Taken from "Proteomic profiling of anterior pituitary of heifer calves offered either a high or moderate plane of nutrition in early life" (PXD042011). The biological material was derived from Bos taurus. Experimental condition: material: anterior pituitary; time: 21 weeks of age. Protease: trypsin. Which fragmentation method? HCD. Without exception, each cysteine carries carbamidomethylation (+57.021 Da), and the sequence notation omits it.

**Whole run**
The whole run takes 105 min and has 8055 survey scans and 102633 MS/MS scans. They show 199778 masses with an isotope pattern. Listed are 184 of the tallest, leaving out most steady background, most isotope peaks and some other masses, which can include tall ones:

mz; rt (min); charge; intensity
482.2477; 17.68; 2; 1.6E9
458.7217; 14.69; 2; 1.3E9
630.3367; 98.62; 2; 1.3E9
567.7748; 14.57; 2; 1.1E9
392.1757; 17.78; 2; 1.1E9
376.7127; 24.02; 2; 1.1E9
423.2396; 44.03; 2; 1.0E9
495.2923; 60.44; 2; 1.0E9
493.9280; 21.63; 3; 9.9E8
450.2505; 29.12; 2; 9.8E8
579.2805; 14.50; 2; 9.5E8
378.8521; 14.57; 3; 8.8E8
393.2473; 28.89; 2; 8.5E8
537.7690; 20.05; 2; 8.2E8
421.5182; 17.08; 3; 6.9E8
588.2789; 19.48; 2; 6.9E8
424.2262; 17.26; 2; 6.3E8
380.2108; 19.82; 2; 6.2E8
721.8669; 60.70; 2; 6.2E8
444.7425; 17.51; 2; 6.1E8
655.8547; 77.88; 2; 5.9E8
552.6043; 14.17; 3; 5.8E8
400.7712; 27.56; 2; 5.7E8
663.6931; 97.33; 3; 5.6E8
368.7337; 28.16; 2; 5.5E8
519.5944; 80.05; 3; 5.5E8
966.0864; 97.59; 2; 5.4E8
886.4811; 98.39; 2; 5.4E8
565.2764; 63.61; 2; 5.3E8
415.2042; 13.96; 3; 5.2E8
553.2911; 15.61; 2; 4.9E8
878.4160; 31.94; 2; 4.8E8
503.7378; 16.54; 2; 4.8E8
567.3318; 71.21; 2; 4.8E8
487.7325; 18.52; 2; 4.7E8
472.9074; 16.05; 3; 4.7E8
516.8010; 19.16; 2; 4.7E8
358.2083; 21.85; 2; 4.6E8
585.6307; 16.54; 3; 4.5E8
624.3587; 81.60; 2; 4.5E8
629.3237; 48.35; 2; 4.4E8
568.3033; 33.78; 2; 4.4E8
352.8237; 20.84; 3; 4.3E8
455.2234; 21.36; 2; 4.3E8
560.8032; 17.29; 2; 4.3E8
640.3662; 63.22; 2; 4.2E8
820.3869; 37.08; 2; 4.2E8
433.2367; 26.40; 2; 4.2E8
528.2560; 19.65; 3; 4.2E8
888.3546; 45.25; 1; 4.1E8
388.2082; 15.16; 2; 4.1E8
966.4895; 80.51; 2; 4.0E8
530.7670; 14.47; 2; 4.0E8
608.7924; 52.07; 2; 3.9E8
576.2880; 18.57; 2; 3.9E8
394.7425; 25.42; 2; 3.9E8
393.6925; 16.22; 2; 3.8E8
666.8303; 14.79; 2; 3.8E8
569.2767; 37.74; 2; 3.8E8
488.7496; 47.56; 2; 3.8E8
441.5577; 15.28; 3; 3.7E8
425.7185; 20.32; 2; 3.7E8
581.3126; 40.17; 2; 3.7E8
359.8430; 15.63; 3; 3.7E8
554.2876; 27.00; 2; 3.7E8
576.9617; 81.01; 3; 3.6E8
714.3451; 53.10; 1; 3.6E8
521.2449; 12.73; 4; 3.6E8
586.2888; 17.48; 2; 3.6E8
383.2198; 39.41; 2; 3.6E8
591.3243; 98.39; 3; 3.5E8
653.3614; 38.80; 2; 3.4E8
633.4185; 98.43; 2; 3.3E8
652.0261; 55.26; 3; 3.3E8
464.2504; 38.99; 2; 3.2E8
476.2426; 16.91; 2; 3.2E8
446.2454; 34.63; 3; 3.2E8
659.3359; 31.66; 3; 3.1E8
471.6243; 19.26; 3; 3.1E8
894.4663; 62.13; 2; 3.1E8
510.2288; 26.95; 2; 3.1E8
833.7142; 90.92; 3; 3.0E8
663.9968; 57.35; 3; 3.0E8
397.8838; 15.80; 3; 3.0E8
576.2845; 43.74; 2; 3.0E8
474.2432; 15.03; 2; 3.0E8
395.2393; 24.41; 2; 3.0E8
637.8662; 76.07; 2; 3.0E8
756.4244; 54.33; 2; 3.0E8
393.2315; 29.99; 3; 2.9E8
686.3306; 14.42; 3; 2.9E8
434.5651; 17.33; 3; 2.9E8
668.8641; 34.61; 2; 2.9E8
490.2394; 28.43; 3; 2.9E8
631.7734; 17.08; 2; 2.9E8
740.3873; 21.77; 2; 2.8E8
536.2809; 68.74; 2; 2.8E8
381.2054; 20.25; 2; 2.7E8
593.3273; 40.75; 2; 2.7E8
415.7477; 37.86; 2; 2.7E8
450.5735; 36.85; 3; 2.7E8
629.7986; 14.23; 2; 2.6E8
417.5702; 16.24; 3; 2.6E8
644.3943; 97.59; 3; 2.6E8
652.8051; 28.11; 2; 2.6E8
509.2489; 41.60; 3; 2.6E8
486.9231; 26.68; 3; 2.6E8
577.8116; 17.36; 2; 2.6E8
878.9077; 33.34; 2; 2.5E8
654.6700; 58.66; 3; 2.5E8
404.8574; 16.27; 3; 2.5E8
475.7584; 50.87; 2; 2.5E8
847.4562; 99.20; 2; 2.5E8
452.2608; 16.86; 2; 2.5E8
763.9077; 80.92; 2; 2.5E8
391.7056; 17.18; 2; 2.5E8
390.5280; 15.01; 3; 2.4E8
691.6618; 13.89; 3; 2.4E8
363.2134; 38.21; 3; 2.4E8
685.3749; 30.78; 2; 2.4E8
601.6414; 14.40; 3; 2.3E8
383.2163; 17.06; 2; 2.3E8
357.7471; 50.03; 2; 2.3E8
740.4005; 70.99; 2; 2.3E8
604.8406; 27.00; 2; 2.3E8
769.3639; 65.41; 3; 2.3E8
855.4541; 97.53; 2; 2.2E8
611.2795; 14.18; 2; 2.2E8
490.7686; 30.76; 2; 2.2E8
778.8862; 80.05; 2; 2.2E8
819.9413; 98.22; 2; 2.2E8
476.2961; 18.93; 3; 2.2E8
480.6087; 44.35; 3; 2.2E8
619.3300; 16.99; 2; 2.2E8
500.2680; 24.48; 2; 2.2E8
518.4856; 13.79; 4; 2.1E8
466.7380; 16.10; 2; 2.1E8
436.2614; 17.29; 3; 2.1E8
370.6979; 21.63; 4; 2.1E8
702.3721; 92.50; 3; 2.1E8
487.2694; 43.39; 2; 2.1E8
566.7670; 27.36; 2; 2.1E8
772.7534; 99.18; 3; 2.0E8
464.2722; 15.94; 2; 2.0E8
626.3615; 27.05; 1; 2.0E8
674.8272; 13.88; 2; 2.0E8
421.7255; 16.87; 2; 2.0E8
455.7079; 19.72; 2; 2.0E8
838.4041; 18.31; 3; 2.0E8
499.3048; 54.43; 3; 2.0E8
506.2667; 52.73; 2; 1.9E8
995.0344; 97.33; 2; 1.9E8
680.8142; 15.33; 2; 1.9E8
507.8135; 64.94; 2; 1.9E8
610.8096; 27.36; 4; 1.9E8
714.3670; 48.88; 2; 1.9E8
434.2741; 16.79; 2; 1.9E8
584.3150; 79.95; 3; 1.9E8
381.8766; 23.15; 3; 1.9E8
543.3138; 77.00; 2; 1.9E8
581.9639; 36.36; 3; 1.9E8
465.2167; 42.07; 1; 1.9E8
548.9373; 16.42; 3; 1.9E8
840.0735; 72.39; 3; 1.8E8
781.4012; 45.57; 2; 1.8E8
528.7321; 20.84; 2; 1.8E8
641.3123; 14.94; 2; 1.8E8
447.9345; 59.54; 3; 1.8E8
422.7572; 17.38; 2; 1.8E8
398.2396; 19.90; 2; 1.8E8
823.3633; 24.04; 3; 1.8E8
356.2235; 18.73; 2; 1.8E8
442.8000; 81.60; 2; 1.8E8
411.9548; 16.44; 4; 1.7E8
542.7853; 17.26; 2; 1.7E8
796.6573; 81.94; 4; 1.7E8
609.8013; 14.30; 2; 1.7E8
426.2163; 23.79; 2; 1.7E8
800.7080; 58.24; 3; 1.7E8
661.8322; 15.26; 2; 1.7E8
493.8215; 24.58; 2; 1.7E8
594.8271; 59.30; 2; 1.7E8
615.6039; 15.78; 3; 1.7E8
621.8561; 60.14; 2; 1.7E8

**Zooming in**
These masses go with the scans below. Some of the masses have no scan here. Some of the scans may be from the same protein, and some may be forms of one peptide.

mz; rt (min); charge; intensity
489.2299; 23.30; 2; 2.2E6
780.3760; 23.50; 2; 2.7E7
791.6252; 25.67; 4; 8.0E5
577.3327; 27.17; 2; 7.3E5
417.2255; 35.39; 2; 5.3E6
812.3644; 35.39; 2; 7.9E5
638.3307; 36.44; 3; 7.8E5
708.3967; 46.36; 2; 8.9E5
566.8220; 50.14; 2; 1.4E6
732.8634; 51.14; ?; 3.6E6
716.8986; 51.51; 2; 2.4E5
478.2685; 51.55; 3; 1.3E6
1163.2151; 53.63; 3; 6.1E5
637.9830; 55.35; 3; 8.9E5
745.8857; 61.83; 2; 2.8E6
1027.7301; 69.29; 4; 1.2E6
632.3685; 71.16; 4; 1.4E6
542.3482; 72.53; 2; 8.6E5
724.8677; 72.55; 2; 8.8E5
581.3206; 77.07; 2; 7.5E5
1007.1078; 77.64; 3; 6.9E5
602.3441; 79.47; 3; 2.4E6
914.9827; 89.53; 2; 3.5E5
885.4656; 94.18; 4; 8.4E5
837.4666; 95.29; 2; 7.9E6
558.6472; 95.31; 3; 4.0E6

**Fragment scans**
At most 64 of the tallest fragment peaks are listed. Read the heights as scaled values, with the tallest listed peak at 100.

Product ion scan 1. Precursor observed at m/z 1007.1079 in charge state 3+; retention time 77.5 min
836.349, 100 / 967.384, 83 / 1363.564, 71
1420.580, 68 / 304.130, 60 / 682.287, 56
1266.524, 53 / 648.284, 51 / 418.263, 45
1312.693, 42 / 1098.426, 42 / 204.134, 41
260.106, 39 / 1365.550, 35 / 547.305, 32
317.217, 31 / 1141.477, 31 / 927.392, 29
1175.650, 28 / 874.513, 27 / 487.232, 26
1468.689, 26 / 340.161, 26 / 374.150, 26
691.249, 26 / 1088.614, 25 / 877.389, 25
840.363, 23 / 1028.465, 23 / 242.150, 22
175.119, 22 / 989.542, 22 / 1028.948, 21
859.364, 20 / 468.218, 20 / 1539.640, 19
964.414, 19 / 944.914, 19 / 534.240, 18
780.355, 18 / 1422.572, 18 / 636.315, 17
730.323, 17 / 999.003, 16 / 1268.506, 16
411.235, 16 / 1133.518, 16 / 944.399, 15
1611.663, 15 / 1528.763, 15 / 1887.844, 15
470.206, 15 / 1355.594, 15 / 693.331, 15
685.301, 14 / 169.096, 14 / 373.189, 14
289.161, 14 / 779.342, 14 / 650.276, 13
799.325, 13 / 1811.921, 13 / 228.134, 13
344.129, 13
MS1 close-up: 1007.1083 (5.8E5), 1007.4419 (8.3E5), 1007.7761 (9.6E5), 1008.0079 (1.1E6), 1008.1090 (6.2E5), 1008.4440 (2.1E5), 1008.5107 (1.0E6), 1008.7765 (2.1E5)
Peptide call: GAINMGDAFSPAPAGNQGPPAMMGMNMNNR (0.99)
Source protein: Paraspeckle component 1 (PSPC1, Q1LZD9)
Fragment ions:
- int(PA), 169.096
- y1, 175.119
- int(IN), 228.134
- b3, 242.150
- y2, 289.161
- int(PAGN), 340.161
- int(PAGNQ), 468.218
- b5-17, 470.206
- b5, 487.232
- y4, 534.240
- y5, 648.284
- y12^2+, 682.287
- b8, 730.323
- y6, 779.342
- y7, 836.349
- b9-18, 859.364
- b9, 877.389
- y18^2+, 944.399
- b10, 964.414
- y8, 967.384
- y20^2+, 1028.465
- y9, 1098.426
- y11, 1266.524
- y12, 1363.564
- y13, 1420.580
- y18, 1887.844
Probably mixed in: VCINSEHSVDTLLETLGK (2+, m/z 1008.01): y2 204.134, b2 260.106, y3 317.217, b3 373.189, y4 418.263, y5 547.305, b7 840.363, b8 927.392, y9 989.542, y10 1088.614, y11 1175.650

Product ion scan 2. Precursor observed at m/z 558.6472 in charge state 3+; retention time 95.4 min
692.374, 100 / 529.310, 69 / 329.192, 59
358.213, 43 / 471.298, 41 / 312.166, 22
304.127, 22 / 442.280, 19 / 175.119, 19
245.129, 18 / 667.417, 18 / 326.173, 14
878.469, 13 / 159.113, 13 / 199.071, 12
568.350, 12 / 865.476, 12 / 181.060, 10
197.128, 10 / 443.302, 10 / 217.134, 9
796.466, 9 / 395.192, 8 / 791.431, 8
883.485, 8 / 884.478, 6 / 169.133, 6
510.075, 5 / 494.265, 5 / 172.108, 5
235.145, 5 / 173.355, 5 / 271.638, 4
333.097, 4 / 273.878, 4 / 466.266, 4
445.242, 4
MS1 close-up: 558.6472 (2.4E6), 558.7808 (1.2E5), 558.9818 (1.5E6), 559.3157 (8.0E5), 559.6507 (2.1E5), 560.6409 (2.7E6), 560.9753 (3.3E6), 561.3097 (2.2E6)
Peptide call: PFLLPVESVYSIPGR (0.99)
Source protein: Elongation factor Tu, mitochondrial (TUFM, P49410)
Fragment ions:
- int(PV-28), 169.133
- y1, 175.119
- int(PV), 197.128
- a2, 217.134
- b2, 245.129
- y3-17, 312.166
- int(PVE), 326.173
- y3, 329.192
- b3, 358.213
- y4, 442.280
- a4, 443.302
- b4, 471.298
- y5, 529.310
- b5, 568.350
- b6, 667.417
- y6, 692.374
- y7, 791.431
- b7, 796.466
- b8-18, 865.476
- y8, 878.469
- b8, 883.485

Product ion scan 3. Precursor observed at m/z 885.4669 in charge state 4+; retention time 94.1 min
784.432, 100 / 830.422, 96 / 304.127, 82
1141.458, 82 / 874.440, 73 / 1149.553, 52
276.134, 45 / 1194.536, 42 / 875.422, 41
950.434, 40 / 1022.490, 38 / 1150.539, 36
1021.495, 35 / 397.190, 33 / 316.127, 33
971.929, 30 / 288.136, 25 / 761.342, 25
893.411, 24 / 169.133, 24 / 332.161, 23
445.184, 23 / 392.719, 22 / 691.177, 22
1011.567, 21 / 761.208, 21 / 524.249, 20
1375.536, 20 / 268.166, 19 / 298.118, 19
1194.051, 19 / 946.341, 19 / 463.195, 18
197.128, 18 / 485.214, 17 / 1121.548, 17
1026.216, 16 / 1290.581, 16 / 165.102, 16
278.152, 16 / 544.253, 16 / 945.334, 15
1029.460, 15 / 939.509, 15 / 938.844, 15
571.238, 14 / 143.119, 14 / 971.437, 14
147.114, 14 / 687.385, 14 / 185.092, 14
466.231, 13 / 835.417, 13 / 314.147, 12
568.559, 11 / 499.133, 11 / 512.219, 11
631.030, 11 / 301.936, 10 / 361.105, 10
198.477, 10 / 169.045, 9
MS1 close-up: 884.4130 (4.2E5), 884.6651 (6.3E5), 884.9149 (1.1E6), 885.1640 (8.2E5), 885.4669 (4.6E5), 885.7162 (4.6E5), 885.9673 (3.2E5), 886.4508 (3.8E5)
Peptide call: EWFVYSGNPLRQPDLVRPLQMNIPGGTPSLR picked at isotope +1 (0.60)
Source protein: Constitutive coactivator of peroxisome proliferator-activated receptor gamma (FAM120B, A6QNT4), if the peptide is right
Fragment ions:
- a2, 288.136
- b2-18, 298.118
- b2, 316.127
- y8^2+, 392.719
- b3-18, 445.184
- b3, 463.195
- b4-18, 544.253
- y7, 687.385
- y8, 784.432
- y10, 1011.567

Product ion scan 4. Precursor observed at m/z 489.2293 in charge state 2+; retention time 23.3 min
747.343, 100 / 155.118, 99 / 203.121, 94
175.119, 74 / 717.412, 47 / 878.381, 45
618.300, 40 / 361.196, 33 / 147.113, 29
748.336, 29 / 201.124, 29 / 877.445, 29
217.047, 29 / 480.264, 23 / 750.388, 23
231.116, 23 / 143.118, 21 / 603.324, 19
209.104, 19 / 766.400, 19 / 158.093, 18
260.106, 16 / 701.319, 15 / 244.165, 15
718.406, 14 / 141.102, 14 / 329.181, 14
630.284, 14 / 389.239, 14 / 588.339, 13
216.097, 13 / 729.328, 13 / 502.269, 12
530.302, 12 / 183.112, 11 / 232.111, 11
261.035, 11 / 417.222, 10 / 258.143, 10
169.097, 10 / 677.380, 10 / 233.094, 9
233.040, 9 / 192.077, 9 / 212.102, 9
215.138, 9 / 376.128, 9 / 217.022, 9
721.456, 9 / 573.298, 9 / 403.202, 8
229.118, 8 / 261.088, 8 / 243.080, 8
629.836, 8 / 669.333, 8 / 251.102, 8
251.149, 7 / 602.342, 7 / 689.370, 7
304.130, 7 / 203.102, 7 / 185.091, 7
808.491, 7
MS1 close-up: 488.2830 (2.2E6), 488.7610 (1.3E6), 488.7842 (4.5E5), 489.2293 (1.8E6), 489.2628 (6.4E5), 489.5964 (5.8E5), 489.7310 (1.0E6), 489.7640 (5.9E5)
Peptide call: VMEQEWR (0.98)
Source protein: Clathrin light chain B (CLTB, P04975)
Fragment ions:
- y1-17, 158.093
- y1, 175.119
- a2, 203.121
- b2, 231.116
- y2, 361.196
- y4, 618.300
- y5-18, 729.328
- y5, 747.343
- y6, 878.381
Probably mixed in: EVFTVNNR (2+, m/z 489.75): b2 229.118, y3 403.202, y4 502.269, y5 603.324, y6 750.388

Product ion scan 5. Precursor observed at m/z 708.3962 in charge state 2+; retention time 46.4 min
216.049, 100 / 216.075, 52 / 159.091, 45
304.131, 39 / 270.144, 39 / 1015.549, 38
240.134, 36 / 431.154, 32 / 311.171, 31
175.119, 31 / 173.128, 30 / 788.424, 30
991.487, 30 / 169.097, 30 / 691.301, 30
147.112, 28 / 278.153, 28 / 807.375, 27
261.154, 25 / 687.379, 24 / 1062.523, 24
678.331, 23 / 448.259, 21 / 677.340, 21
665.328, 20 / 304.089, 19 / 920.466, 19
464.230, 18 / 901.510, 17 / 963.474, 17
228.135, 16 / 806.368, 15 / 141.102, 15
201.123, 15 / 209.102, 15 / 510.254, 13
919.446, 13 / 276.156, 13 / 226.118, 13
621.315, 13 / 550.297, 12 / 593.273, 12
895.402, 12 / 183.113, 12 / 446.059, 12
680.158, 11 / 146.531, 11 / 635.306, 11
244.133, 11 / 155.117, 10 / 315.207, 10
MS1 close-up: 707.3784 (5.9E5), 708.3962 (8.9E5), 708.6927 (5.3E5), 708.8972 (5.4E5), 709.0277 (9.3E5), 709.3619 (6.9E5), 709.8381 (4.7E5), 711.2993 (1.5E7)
Peptide call: LSSLNLTNQALNK (0.99)
Source protein: C2 calcium dependent domain containing 5 (C2CD5, A0A3Q1N459)
Fragment ions:
- y1, 147.112
- a2, 173.128
- b2-18, 183.113
- b2, 201.123
- y2-17, 244.133
- y2, 261.154
- b3-18, 270.144
- y6, 687.379
- y7, 788.424
- y8, 901.510
- y9, 1015.549

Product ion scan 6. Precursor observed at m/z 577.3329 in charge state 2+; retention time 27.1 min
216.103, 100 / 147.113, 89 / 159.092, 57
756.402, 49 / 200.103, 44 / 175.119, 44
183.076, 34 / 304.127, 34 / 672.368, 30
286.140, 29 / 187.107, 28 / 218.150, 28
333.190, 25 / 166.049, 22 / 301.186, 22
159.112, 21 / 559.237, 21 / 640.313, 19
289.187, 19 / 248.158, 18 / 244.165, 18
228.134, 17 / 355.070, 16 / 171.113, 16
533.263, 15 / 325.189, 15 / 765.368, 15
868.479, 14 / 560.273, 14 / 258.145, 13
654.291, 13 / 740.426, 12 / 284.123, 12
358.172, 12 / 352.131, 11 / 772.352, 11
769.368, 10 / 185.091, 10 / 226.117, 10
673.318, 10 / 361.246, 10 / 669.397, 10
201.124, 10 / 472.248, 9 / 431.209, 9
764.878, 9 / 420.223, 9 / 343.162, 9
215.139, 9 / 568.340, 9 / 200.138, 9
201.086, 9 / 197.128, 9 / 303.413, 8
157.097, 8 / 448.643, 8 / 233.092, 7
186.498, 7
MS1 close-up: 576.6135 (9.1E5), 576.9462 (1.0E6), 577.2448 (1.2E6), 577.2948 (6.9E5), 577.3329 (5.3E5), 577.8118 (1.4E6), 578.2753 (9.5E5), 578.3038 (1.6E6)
Peptide call: SVVQATPQVPK (0.99)
Source protein: Regulatory factor X1 (RFX1, E1BP11)
Fragment ions:
- y1, 147.113
- a2, 159.112
- b2, 187.107
- y2, 244.165
- y5, 568.340
- y6, 669.397
- y7, 740.426
- y8, 868.479
Probably mixed in: GDIIGVQGNPGK (2+, m/z 577.81): b3 286.140, y3 301.186, y5 472.248, y8 756.402

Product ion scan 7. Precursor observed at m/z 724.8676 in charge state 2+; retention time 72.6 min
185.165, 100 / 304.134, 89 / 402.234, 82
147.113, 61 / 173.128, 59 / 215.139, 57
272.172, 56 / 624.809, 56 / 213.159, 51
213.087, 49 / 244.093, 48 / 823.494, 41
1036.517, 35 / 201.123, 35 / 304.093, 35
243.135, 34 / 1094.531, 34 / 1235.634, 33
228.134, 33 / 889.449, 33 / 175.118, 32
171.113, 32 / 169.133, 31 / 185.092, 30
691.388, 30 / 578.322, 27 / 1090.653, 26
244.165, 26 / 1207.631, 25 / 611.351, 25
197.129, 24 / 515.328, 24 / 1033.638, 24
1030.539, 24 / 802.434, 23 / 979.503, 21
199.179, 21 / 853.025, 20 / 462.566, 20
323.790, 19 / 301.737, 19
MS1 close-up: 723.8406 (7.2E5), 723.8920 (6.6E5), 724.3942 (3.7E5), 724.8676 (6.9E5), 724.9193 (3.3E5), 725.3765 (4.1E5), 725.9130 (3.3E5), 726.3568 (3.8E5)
Peptide call: SLPDFSELDLQGK (0.75)
Source protein: Regulatory factor X1 (RFX1, E1BP11), if the peptide is right
Fragment ions:
- y1, 147.113
- a2, 173.128
- b2, 201.123
- y11^2+, 624.809
- y7, 802.434
- y8, 889.449
- y9, 1036.517

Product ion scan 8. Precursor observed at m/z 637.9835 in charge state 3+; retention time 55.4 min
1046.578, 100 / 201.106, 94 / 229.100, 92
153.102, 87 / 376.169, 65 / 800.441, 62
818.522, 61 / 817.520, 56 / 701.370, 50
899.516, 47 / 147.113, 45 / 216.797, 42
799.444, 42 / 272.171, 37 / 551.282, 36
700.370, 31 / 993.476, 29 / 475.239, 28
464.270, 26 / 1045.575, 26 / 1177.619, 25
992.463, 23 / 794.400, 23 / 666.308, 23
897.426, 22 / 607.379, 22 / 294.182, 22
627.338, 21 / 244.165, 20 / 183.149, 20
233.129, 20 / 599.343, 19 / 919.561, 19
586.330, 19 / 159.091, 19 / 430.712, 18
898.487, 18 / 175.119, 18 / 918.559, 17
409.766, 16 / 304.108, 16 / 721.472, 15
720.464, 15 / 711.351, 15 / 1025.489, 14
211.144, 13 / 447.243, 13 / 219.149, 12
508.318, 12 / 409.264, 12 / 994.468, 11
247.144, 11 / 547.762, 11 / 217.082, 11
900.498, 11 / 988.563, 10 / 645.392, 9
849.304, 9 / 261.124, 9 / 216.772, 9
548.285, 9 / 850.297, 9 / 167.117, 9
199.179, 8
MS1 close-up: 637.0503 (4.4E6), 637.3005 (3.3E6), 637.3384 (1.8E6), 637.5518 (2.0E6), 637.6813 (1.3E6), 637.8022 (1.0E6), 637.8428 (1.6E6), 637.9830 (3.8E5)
Peptide call: RVAHYPYQWYLMER (0.90)
Source protein: NADH dehydrogenase [ubiquinone] 1 alpha subcomplex subunit 1 (NDUFA1, Q02377)
Fragment ions:
- immonium W, 159.091
- y1, 175.119
- b4-17, 447.243
- b4, 464.270
- y4, 548.285
- a5, 599.343
- b5, 627.338
- y5, 711.351
- y6, 897.426
- y7, 1025.489
Probably mixed in: PMFVVNTNVPR (2+, m/z 637.34): b2 229.100, y2 272.171, b3 376.169, b4 475.239, y5 586.330, y6 700.370, y7 799.444, y9 1045.575

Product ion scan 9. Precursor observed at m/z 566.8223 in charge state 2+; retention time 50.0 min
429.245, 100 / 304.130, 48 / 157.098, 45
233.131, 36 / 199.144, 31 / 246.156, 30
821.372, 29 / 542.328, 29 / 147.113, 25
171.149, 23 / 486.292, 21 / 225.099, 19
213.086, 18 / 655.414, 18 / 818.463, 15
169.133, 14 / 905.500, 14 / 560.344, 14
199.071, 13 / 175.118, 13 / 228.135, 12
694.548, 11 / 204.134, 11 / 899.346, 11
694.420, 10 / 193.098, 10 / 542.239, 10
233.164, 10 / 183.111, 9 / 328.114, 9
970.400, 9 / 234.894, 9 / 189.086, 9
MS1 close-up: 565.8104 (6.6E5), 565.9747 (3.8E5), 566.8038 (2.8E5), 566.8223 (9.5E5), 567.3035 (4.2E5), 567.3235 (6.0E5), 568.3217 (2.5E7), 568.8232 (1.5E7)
Peptide call: GVASYLLPGQK (0.99)
Source protein: Constitutive coactivator of peroxisome proliferator-activated receptor gamma (FAM120B, A6QNT4)
Fragment ions:
- y1, 147.113
- b2, 157.098
- b3, 228.135
- y4, 429.245
- y5, 542.328
- y6, 655.414
- y7, 818.463
- y8, 905.500

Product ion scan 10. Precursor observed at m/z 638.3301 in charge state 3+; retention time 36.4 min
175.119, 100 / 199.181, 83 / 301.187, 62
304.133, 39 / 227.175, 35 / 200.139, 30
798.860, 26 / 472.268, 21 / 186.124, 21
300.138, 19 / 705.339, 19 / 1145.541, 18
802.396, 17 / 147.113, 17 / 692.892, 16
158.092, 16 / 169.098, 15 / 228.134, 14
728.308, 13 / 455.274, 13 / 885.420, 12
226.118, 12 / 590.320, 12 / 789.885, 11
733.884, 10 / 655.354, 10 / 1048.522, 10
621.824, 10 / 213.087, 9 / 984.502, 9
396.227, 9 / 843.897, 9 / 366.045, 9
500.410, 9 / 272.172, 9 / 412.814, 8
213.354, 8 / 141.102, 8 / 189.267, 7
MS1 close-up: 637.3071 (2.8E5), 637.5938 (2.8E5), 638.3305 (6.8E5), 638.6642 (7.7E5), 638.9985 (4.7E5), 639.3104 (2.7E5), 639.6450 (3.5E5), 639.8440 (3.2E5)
Peptide call: LIAYGHLTGNAPDSTTPGK (0.90)
Source protein: Brefeldin A-inhibited guanine nucleotide-exchange protein 1 (ARFGEF1, O46382)
Fragment ions:
- y1, 147.113
- y2-18, 186.124
- a2, 199.181
- b2, 227.175
- y3, 301.187
- y6, 590.320
- b6, 655.354
- y7, 705.339
- y8, 802.396
- y17^2+, 843.897
- y12, 1145.541

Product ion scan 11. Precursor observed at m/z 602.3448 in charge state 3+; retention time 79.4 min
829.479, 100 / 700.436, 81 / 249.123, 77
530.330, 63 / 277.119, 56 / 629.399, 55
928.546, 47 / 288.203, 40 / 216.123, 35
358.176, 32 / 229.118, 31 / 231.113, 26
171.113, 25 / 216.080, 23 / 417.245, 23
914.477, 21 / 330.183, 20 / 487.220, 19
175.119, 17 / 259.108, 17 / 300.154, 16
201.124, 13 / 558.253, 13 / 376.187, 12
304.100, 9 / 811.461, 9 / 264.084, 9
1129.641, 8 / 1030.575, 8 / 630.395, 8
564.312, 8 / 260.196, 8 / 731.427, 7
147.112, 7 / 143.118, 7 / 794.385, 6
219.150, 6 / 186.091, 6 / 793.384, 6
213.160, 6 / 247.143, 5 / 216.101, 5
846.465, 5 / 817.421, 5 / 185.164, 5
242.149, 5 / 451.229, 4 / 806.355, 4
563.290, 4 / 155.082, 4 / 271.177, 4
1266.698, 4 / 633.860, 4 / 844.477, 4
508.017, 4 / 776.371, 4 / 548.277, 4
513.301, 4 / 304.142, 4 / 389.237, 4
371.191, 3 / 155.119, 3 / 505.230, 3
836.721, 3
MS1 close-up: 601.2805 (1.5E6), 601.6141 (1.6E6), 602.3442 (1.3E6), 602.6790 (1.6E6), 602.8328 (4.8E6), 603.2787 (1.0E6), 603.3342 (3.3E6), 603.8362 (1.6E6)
Peptide call: LGASPLHVDLATLQELK (0.90)
Source protein: V-type proton ATPase subunit S1 (ATP6AP1, P40682)
Fragment ions:
- a2, 143.118
- y1, 147.112
- b2, 171.113
- b3, 242.149
- y2, 260.196
- y3, 389.237
- y11^2+, 633.860
- y6, 731.427
- y16^2+, 846.465
- y9, 1030.575
- y10, 1129.641
- y11, 1266.698
Probably mixed in: EFVEAVLELR (2+, m/z 602.83): y1 175.119, b2 277.119, y2 288.203, b3 376.187, y3 417.245, b4 505.230, y4 530.330, y5 629.399, y6 700.436, y7 829.479, y8 928.546

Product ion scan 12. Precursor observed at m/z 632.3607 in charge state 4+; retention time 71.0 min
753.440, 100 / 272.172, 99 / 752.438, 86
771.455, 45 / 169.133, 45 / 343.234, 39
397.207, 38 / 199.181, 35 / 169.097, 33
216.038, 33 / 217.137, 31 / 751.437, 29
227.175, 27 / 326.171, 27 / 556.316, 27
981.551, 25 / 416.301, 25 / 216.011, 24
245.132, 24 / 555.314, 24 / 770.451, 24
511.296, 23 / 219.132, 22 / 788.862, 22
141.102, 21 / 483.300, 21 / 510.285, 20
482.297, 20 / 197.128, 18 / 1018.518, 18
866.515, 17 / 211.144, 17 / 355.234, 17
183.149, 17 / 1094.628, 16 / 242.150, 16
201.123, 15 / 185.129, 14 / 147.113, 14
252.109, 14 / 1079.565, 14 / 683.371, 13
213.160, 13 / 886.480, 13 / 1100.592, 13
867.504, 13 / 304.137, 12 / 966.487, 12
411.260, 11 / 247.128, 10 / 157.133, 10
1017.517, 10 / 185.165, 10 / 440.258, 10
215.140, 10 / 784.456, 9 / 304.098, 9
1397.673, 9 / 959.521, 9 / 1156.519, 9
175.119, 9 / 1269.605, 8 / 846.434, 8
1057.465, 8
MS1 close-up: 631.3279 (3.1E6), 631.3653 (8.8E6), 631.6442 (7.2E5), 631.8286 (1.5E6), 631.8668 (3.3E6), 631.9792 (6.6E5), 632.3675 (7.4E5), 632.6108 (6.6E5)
Peptide call: VPLSANTYLLLIQPHHTPDLRK (0.90)
Source protein: Angiotensinogen (AGT, P01017)
Fragment ions:
- y1, 147.113
- a2, 169.133
- b2, 197.128
- y3, 416.301
- b7, 683.371
- y13^2+, 784.456
- b8, 846.434
- b9, 959.521
- y9, 1100.592
Probably mixed in: APLDIPVPDPVK (2+, m/z 630.86): b2 169.097, y3 343.234, b4 397.207, y5 555.314, y7 751.437

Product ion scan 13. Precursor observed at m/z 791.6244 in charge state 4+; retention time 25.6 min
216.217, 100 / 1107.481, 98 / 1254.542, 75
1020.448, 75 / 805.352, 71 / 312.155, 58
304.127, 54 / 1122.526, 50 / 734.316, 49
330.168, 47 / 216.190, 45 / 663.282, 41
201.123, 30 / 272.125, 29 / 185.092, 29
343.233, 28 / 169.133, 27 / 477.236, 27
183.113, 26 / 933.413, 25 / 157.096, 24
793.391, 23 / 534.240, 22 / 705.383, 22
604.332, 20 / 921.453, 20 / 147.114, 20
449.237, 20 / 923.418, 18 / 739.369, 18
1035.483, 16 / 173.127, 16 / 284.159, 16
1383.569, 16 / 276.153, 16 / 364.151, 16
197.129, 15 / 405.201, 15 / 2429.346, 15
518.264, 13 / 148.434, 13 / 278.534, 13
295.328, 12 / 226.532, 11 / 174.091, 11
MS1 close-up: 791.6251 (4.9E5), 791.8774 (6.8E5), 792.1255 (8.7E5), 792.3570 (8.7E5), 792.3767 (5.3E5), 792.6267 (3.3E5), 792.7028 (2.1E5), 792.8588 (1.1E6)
Peptide call: SPSPSSPAAVNHHSSSDISPVSNESTSSSPVK (0.90)
Source protein: Peroxisomal membrane protein PEX14 (PEX14, A0AAA9S740)
Fragment ions:
- y1, 147.114
- a2, 157.096
- b2, 185.092
- b3, 272.125
- y3, 343.233
- y6, 604.332
- y7, 705.383
- y9, 921.453
- b19^2+, 923.418
- y10, 1035.483
- y11, 1122.526
Probably mixed in: LSEFSSQAAEEEEK (2+, m/z 792.36): b2 201.123, y2 276.153, b3 330.168, y3 405.201, b4 477.236, y4 534.240, y5 663.282, y6 734.316, y8 933.413, y9 1020.448, y10 1107.481, y11 1254.542

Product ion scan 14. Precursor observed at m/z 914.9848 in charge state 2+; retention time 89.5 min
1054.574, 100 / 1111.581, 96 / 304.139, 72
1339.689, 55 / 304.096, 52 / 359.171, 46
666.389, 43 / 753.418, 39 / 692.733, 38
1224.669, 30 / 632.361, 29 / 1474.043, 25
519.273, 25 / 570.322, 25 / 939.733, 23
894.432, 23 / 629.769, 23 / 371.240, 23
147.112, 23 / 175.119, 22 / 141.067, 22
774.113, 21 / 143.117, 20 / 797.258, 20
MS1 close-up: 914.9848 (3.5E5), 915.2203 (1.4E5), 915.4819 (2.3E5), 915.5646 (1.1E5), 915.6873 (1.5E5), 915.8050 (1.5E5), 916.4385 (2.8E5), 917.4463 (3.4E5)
Peptide call: AGFTIDLGPGFSPPTPVR (0.90)
Source protein: Armadillo repeat containing X-linked 2 (ARMCX2, Q1RMT5)
Fragment ions:
- y1, 175.119
- b4-18, 359.171
- y3, 371.240
- y10-17^2+, 519.273
- y6, 666.389
- y7, 753.418
- y10, 1054.574
- y11, 1111.581
- y12, 1224.669
- y13, 1339.689

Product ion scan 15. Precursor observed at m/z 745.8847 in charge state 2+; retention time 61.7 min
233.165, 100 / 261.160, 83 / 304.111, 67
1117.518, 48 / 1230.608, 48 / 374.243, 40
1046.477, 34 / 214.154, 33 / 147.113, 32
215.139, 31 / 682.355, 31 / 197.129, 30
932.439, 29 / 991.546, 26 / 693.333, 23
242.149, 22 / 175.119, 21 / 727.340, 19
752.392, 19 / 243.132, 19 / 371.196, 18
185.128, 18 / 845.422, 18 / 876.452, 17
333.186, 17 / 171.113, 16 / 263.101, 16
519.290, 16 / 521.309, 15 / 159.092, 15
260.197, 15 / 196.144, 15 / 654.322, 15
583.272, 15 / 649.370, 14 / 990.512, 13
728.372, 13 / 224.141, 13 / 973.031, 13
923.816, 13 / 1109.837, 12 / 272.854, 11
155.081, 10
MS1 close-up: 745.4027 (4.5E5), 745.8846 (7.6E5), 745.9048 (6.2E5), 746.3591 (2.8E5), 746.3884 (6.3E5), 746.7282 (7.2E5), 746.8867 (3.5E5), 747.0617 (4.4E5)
Peptide call: FILANSYYSVSAR (0.99)
Source protein: V-type proton ATPase subunit S1 (ATP6AP1, P40682)
Fragment ions:
- y1, 175.119
- int(LA), 185.128
- a2, 233.165
- b2, 261.160
- y3, 333.186
- b3, 374.243
- y5, 519.290
- y6, 682.355
- y7, 845.422
- y8, 932.439
- y9, 1046.477
- y10, 1117.518
- y11, 1230.608

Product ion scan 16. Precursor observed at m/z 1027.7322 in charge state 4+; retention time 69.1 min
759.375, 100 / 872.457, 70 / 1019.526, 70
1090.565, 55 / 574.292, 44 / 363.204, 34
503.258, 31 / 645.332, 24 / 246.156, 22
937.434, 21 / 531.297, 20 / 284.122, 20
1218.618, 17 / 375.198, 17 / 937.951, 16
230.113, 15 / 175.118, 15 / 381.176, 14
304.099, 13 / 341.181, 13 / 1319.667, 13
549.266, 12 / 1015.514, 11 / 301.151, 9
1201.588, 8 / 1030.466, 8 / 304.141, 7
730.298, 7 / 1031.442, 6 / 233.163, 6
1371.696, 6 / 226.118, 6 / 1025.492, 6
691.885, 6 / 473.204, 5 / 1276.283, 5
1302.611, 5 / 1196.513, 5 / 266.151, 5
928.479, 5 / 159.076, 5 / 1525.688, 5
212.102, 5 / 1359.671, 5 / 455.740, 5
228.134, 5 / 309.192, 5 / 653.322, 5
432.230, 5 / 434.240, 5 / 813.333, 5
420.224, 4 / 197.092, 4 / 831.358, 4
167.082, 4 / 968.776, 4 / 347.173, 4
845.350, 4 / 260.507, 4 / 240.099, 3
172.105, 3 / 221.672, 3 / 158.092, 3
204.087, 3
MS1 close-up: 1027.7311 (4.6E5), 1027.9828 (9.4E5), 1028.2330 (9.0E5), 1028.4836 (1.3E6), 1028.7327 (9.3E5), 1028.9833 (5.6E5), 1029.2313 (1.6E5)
Peptide call: DAPPPAPAPQTASPTEEDRMPPYDEQTQAFINAAQEAR (0.90)
Source protein: Glucosidase 2 subunit beta (PRKCSH, Q28034)
Fragment ions:
- y1-17, 158.092
- a2, 159.076
- y1, 175.118
- int(QT-18), 212.102
- int(PQ), 226.118
- int(IN), 228.134
- int(QT), 230.113
- y2, 246.156
- int(APP), 266.151
- b3, 284.122
- int(QTA), 301.151
- int(QAF), 347.173
- int(APPP), 363.204
- y3, 375.198
- b4, 381.176
- int(PPAPA), 434.240
- int(PPYD), 473.204
- y4, 503.258
- b6, 549.266
- y5, 574.292
- y6, 645.332
- int(PPYDEQ), 730.298
- y7, 759.375
- y8, 872.457
- y24^3+, 937.434
- y9, 1019.526
- b11-18, 1025.492
- b20^2+, 1030.466
- y10, 1090.565
- b13, 1201.588
- y11, 1218.618
- y12, 1319.667

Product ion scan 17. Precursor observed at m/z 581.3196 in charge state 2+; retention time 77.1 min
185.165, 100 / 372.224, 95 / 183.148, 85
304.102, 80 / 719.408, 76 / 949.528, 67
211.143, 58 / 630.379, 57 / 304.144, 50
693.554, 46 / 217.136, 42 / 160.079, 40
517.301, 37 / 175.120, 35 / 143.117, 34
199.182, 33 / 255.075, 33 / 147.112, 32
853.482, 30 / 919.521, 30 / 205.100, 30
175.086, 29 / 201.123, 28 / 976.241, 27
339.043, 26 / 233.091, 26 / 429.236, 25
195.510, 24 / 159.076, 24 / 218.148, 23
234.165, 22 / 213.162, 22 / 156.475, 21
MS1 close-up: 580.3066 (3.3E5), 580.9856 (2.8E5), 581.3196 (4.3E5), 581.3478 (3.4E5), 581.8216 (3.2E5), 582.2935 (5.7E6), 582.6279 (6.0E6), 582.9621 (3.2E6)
Peptide call: MTPLSFIPGAK (0.75)
Source protein: C2 calcium dependent domain containing 5 (C2CD5, A0A3Q1N459), if the peptide is right
Fragment ions:
- y1, 147.112
- y2-17, 201.123
- a2, 205.100
- y2, 218.148
- b2, 233.091
- y4, 372.224
- y7, 719.408

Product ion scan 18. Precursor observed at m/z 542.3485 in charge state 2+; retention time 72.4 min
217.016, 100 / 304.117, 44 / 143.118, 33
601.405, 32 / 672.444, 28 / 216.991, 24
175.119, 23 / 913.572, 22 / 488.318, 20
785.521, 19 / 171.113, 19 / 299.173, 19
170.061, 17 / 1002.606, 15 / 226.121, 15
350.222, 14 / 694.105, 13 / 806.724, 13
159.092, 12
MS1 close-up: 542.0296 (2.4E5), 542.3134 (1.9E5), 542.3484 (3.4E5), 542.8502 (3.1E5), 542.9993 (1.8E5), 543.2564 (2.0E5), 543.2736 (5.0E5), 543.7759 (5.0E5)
Peptide call: AVQLATLLVR (0.99)
Source protein: Constitutive coactivator of peroxisome proliferator-activated receptor gamma (FAM120B, A6QNT4)
Fragment ions:
- a2, 143.118
- b2, 171.113
- y1, 175.119
- b3, 299.173
- y5, 601.405
- y6, 672.444
- y7, 785.521
- y8, 913.572

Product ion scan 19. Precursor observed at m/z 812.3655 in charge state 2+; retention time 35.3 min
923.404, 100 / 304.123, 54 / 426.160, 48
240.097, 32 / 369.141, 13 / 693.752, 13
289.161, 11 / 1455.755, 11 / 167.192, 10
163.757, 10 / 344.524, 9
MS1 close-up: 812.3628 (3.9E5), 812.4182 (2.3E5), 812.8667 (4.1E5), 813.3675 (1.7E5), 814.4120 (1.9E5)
Peptide call: (-17.03)-QQEGFKPNYMENR (0.90)
Source protein: Paraspeckle component 1 (PSPC1, Q1LZD9)
Fragment ions:
- b2, 240.097
- y2, 289.161
- b3, 369.141
- b4, 426.160
- y7, 923.404

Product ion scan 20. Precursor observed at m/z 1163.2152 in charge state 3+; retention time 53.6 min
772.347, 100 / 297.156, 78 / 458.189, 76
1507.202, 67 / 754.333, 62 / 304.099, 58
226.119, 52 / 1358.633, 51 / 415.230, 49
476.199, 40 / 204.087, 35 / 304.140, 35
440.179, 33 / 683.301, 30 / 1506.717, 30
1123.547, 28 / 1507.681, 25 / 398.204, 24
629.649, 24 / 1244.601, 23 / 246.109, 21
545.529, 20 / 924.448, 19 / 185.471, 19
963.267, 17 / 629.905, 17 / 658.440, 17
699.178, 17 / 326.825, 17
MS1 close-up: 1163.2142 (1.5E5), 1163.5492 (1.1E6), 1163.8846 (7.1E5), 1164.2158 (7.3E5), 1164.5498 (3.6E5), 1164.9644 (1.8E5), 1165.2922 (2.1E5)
Peptide call: TGSETPQAPMSGVGPVSGGPGGFGR(+14.02)GSQGANFEGPNK (0.30)
Source protein: Paraspeckle component 1 (PSPC1, Q1LZD9), if the peptide is right
Fragment ions:
- int(PQ), 226.119
- b3, 246.109
- int(PQA), 297.156
- y4-17, 398.204
- y4, 415.230
- b5-18, 458.189
- b5, 476.199
- b7-18, 683.301
- b8-18, 754.333
- b8, 772.347
- y19^2+, 924.448
- y27^2+, 1244.601
- y32^2+, 1506.717

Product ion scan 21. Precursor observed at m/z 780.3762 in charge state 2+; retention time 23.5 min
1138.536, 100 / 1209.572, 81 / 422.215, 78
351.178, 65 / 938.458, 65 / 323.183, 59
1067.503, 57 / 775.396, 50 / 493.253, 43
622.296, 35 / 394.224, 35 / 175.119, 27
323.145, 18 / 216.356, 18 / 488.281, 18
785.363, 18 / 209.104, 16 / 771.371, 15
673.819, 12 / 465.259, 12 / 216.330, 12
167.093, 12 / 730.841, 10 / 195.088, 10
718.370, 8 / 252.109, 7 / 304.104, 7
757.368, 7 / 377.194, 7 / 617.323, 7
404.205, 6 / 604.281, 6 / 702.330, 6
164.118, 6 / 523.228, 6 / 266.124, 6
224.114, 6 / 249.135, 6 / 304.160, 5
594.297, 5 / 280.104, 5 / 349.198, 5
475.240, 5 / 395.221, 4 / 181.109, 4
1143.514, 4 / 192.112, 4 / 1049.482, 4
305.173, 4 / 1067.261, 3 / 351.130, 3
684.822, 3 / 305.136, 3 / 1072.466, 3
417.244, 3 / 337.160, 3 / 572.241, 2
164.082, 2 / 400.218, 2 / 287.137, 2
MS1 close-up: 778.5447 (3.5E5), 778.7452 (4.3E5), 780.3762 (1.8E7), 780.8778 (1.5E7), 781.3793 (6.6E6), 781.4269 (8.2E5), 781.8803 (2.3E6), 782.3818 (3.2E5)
Peptide call: VGGHAAEYGTEALER (0.75)
Fragment ions:
- int(GH-28), 167.093
- y1, 175.119
- int(HA-28), 181.109
- int(GH), 195.088
- int(HA), 209.104
- int(GGH), 252.109
- int(GHA), 266.124
- y2-17, 287.137
- y2, 304.160
- int(GGHA), 323.145
- a4, 323.183
- int(GHAA), 337.160
- b4, 351.178
- y3-17, 400.218
- b5-18, 404.205
- y3, 417.244
- b5, 422.215
- a6, 465.259
- b6-18, 475.240
- y4, 488.281
- b6, 493.253
- a7, 594.297
- b7-18, 604.281
- y5, 617.323
- b7, 622.296
- y12^2+, 673.819
- y13^2+, 702.330
- y6, 718.370
- y14^2+, 730.841
- prec-18^2+, 771.371
- y7, 775.396
- b8, 785.363
- y8, 938.458
- y9-18, 1049.482
- y9, 1067.503
- b11, 1072.466
- y10, 1138.536
- b12, 1143.514
- y11, 1209.572

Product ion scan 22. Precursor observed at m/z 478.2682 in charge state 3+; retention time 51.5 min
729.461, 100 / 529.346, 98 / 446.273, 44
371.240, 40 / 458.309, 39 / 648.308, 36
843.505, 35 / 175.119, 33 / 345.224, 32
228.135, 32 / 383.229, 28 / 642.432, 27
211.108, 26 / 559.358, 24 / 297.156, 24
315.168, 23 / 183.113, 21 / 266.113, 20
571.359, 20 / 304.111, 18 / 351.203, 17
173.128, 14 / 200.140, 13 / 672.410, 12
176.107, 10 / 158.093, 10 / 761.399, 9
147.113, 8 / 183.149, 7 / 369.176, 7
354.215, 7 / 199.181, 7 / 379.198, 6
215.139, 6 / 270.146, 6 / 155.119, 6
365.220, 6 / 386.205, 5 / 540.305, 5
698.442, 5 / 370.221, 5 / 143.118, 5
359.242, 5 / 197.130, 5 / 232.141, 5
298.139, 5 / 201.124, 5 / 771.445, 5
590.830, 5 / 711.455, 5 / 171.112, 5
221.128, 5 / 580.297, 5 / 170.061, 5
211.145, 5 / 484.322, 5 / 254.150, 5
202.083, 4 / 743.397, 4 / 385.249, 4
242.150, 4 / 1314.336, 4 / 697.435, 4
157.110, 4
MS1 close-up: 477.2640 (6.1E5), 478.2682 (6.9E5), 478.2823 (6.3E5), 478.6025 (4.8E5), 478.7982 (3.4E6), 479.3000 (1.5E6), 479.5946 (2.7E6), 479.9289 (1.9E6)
Peptide call: RNVYDLTSIPVR (0.99)
Source protein: FAS-associated factor 1 (FAF1, Q29RM7)
Fragment ions:
- y1-18, 157.110
- y1-17, 158.093
- y1, 175.119
- y3-17, 354.215
- b3, 370.221
- y3, 371.240
- y4, 484.322
- y5, 571.359
- b5, 648.308
- y6, 672.410
- b6-18, 743.397
- b6, 761.399
Probably mixed in: LNSLAIGLR (2+, m/z 478.80): b2 228.135, b3 315.168, y3 345.224, y4 458.309, y5 529.346, y6 642.432, y7 729.461, y8 843.505

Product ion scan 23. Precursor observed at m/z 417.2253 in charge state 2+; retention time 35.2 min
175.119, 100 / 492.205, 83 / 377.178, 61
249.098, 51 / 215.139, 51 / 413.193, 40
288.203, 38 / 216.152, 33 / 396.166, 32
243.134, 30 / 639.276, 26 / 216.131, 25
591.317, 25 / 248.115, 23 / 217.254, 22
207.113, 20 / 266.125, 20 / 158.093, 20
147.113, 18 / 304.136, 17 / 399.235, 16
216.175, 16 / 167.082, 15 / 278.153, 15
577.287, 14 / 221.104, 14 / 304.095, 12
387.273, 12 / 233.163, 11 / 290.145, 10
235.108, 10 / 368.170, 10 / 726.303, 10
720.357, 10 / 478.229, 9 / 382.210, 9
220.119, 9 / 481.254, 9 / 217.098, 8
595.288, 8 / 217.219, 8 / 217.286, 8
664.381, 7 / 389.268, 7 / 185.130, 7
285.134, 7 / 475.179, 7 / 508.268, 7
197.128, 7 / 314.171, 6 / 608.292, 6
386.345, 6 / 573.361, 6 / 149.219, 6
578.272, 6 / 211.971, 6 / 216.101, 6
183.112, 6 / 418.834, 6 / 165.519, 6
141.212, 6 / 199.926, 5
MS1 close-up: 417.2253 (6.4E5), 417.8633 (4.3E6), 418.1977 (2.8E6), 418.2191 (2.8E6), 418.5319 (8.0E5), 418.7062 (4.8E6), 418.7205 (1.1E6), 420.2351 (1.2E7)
Peptide call: LELAEMK (0.75)
Source protein: c-Myc-binding protein (MYCBP, Q2TBP7), if the peptide is right
Fragment ions:
- y1, 147.113
- a2, 215.139
- b2, 243.134
- y2, 278.153
- y4, 478.229
- y5, 591.317
- y6, 720.357
Probably mixed in: QHFISFDSDR (3+, m/z 417.86): y1 175.119, b2 266.125, y2 290.145, y3 377.178, b3 413.193, y4 492.205, y5 639.276, y6 726.303

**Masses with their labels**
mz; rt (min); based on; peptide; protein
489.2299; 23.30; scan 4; VMEQEWR; CLTB
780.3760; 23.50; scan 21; VGGHAAEYGTEALER (uncertain); -
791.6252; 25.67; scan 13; SPSPSSPAAVNHHSSSDISPVSNESTSSSPVK; PEX14
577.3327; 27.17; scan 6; SVVQATPQVPK; RFX1
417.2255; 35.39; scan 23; LELAEMK (uncertain); MYCBP, if the peptide is right
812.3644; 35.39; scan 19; (-17.03)-QQEGFKPNYMENR; PSPC1
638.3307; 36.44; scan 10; LIAYGHLTGNAPDSTTPGK; ARFGEF1
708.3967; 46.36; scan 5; LSSLNLTNQALNK; C2CD5
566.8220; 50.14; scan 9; GVASYLLPGQK; FAM120B
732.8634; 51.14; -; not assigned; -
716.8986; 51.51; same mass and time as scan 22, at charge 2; RNVYDLTSIPVR; FAF1
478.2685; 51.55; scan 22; RNVYDLTSIPVR; FAF1
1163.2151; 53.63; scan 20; TGSETPQAPMSGVGPVSGGPGGFGR(+14.02)GSQGANFEGPNK (only a guess); PSPC1, if the peptide is right
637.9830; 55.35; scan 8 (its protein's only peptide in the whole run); RVAHYPYQWYLMER; NDUFA1 (rests on one peptide)
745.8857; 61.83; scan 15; FILANSYYSVSAR; ATP6AP1
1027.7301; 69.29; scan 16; DAPPPAPAPQTASPTEEDRMPPYDEQTQAFINAAQEAR; PRKCSH
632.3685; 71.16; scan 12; VPLSANTYLLLIQPHHTPDLRK; AGT
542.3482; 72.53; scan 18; AVQLATLLVR; FAM120B
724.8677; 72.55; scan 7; SLPDFSELDLQGK (uncertain); RFX1, if the peptide is right
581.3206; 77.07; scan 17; MTPLSFIPGAK (uncertain); C2CD5, if the peptide is right
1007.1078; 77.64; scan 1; GAINMGDAFSPAPAGNQGPPAMMGMNMNNR; PSPC1
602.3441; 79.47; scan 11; LGASPLHVDLATLQELK; ATP6AP1
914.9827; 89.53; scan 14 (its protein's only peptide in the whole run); AGFTIDLGPGFSPPTPVR; ARMCX2 (rests on one peptide)
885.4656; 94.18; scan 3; EWFVYSGNPLRQPDLVRPLQMNIPGGTPSLR picked at isotope +1 (uncertain); FAM120B, if the peptide is right
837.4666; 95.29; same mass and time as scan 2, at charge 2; PFLLPVESVYSIPGR; TUFM
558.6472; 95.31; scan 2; PFLLPVESVYSIPGR; TUFM

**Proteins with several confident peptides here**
- Scans 1 and 19: 2 peptides of Paraspeckle component 1 (PSPC1, Q1LZD9). These scans cover residues 372-384 and 397-426 of its 520 residues. Scan 20 may belong here too.
- Scans 9 and 18: 2 peptides of Constitutive coactivator of peroxisome proliferator-activated receptor gamma (FAM120B, A6QNT4). These scans cover residues 300-310 and 590-599 of its 700 residues. Scan 3 may belong here too.
- Scans 11 and 15: 2 peptides of V-type proton ATPase subunit S1 (ATP6AP1, P40682). These scans cover residues 149-165 and 323-335 of its 468 residues.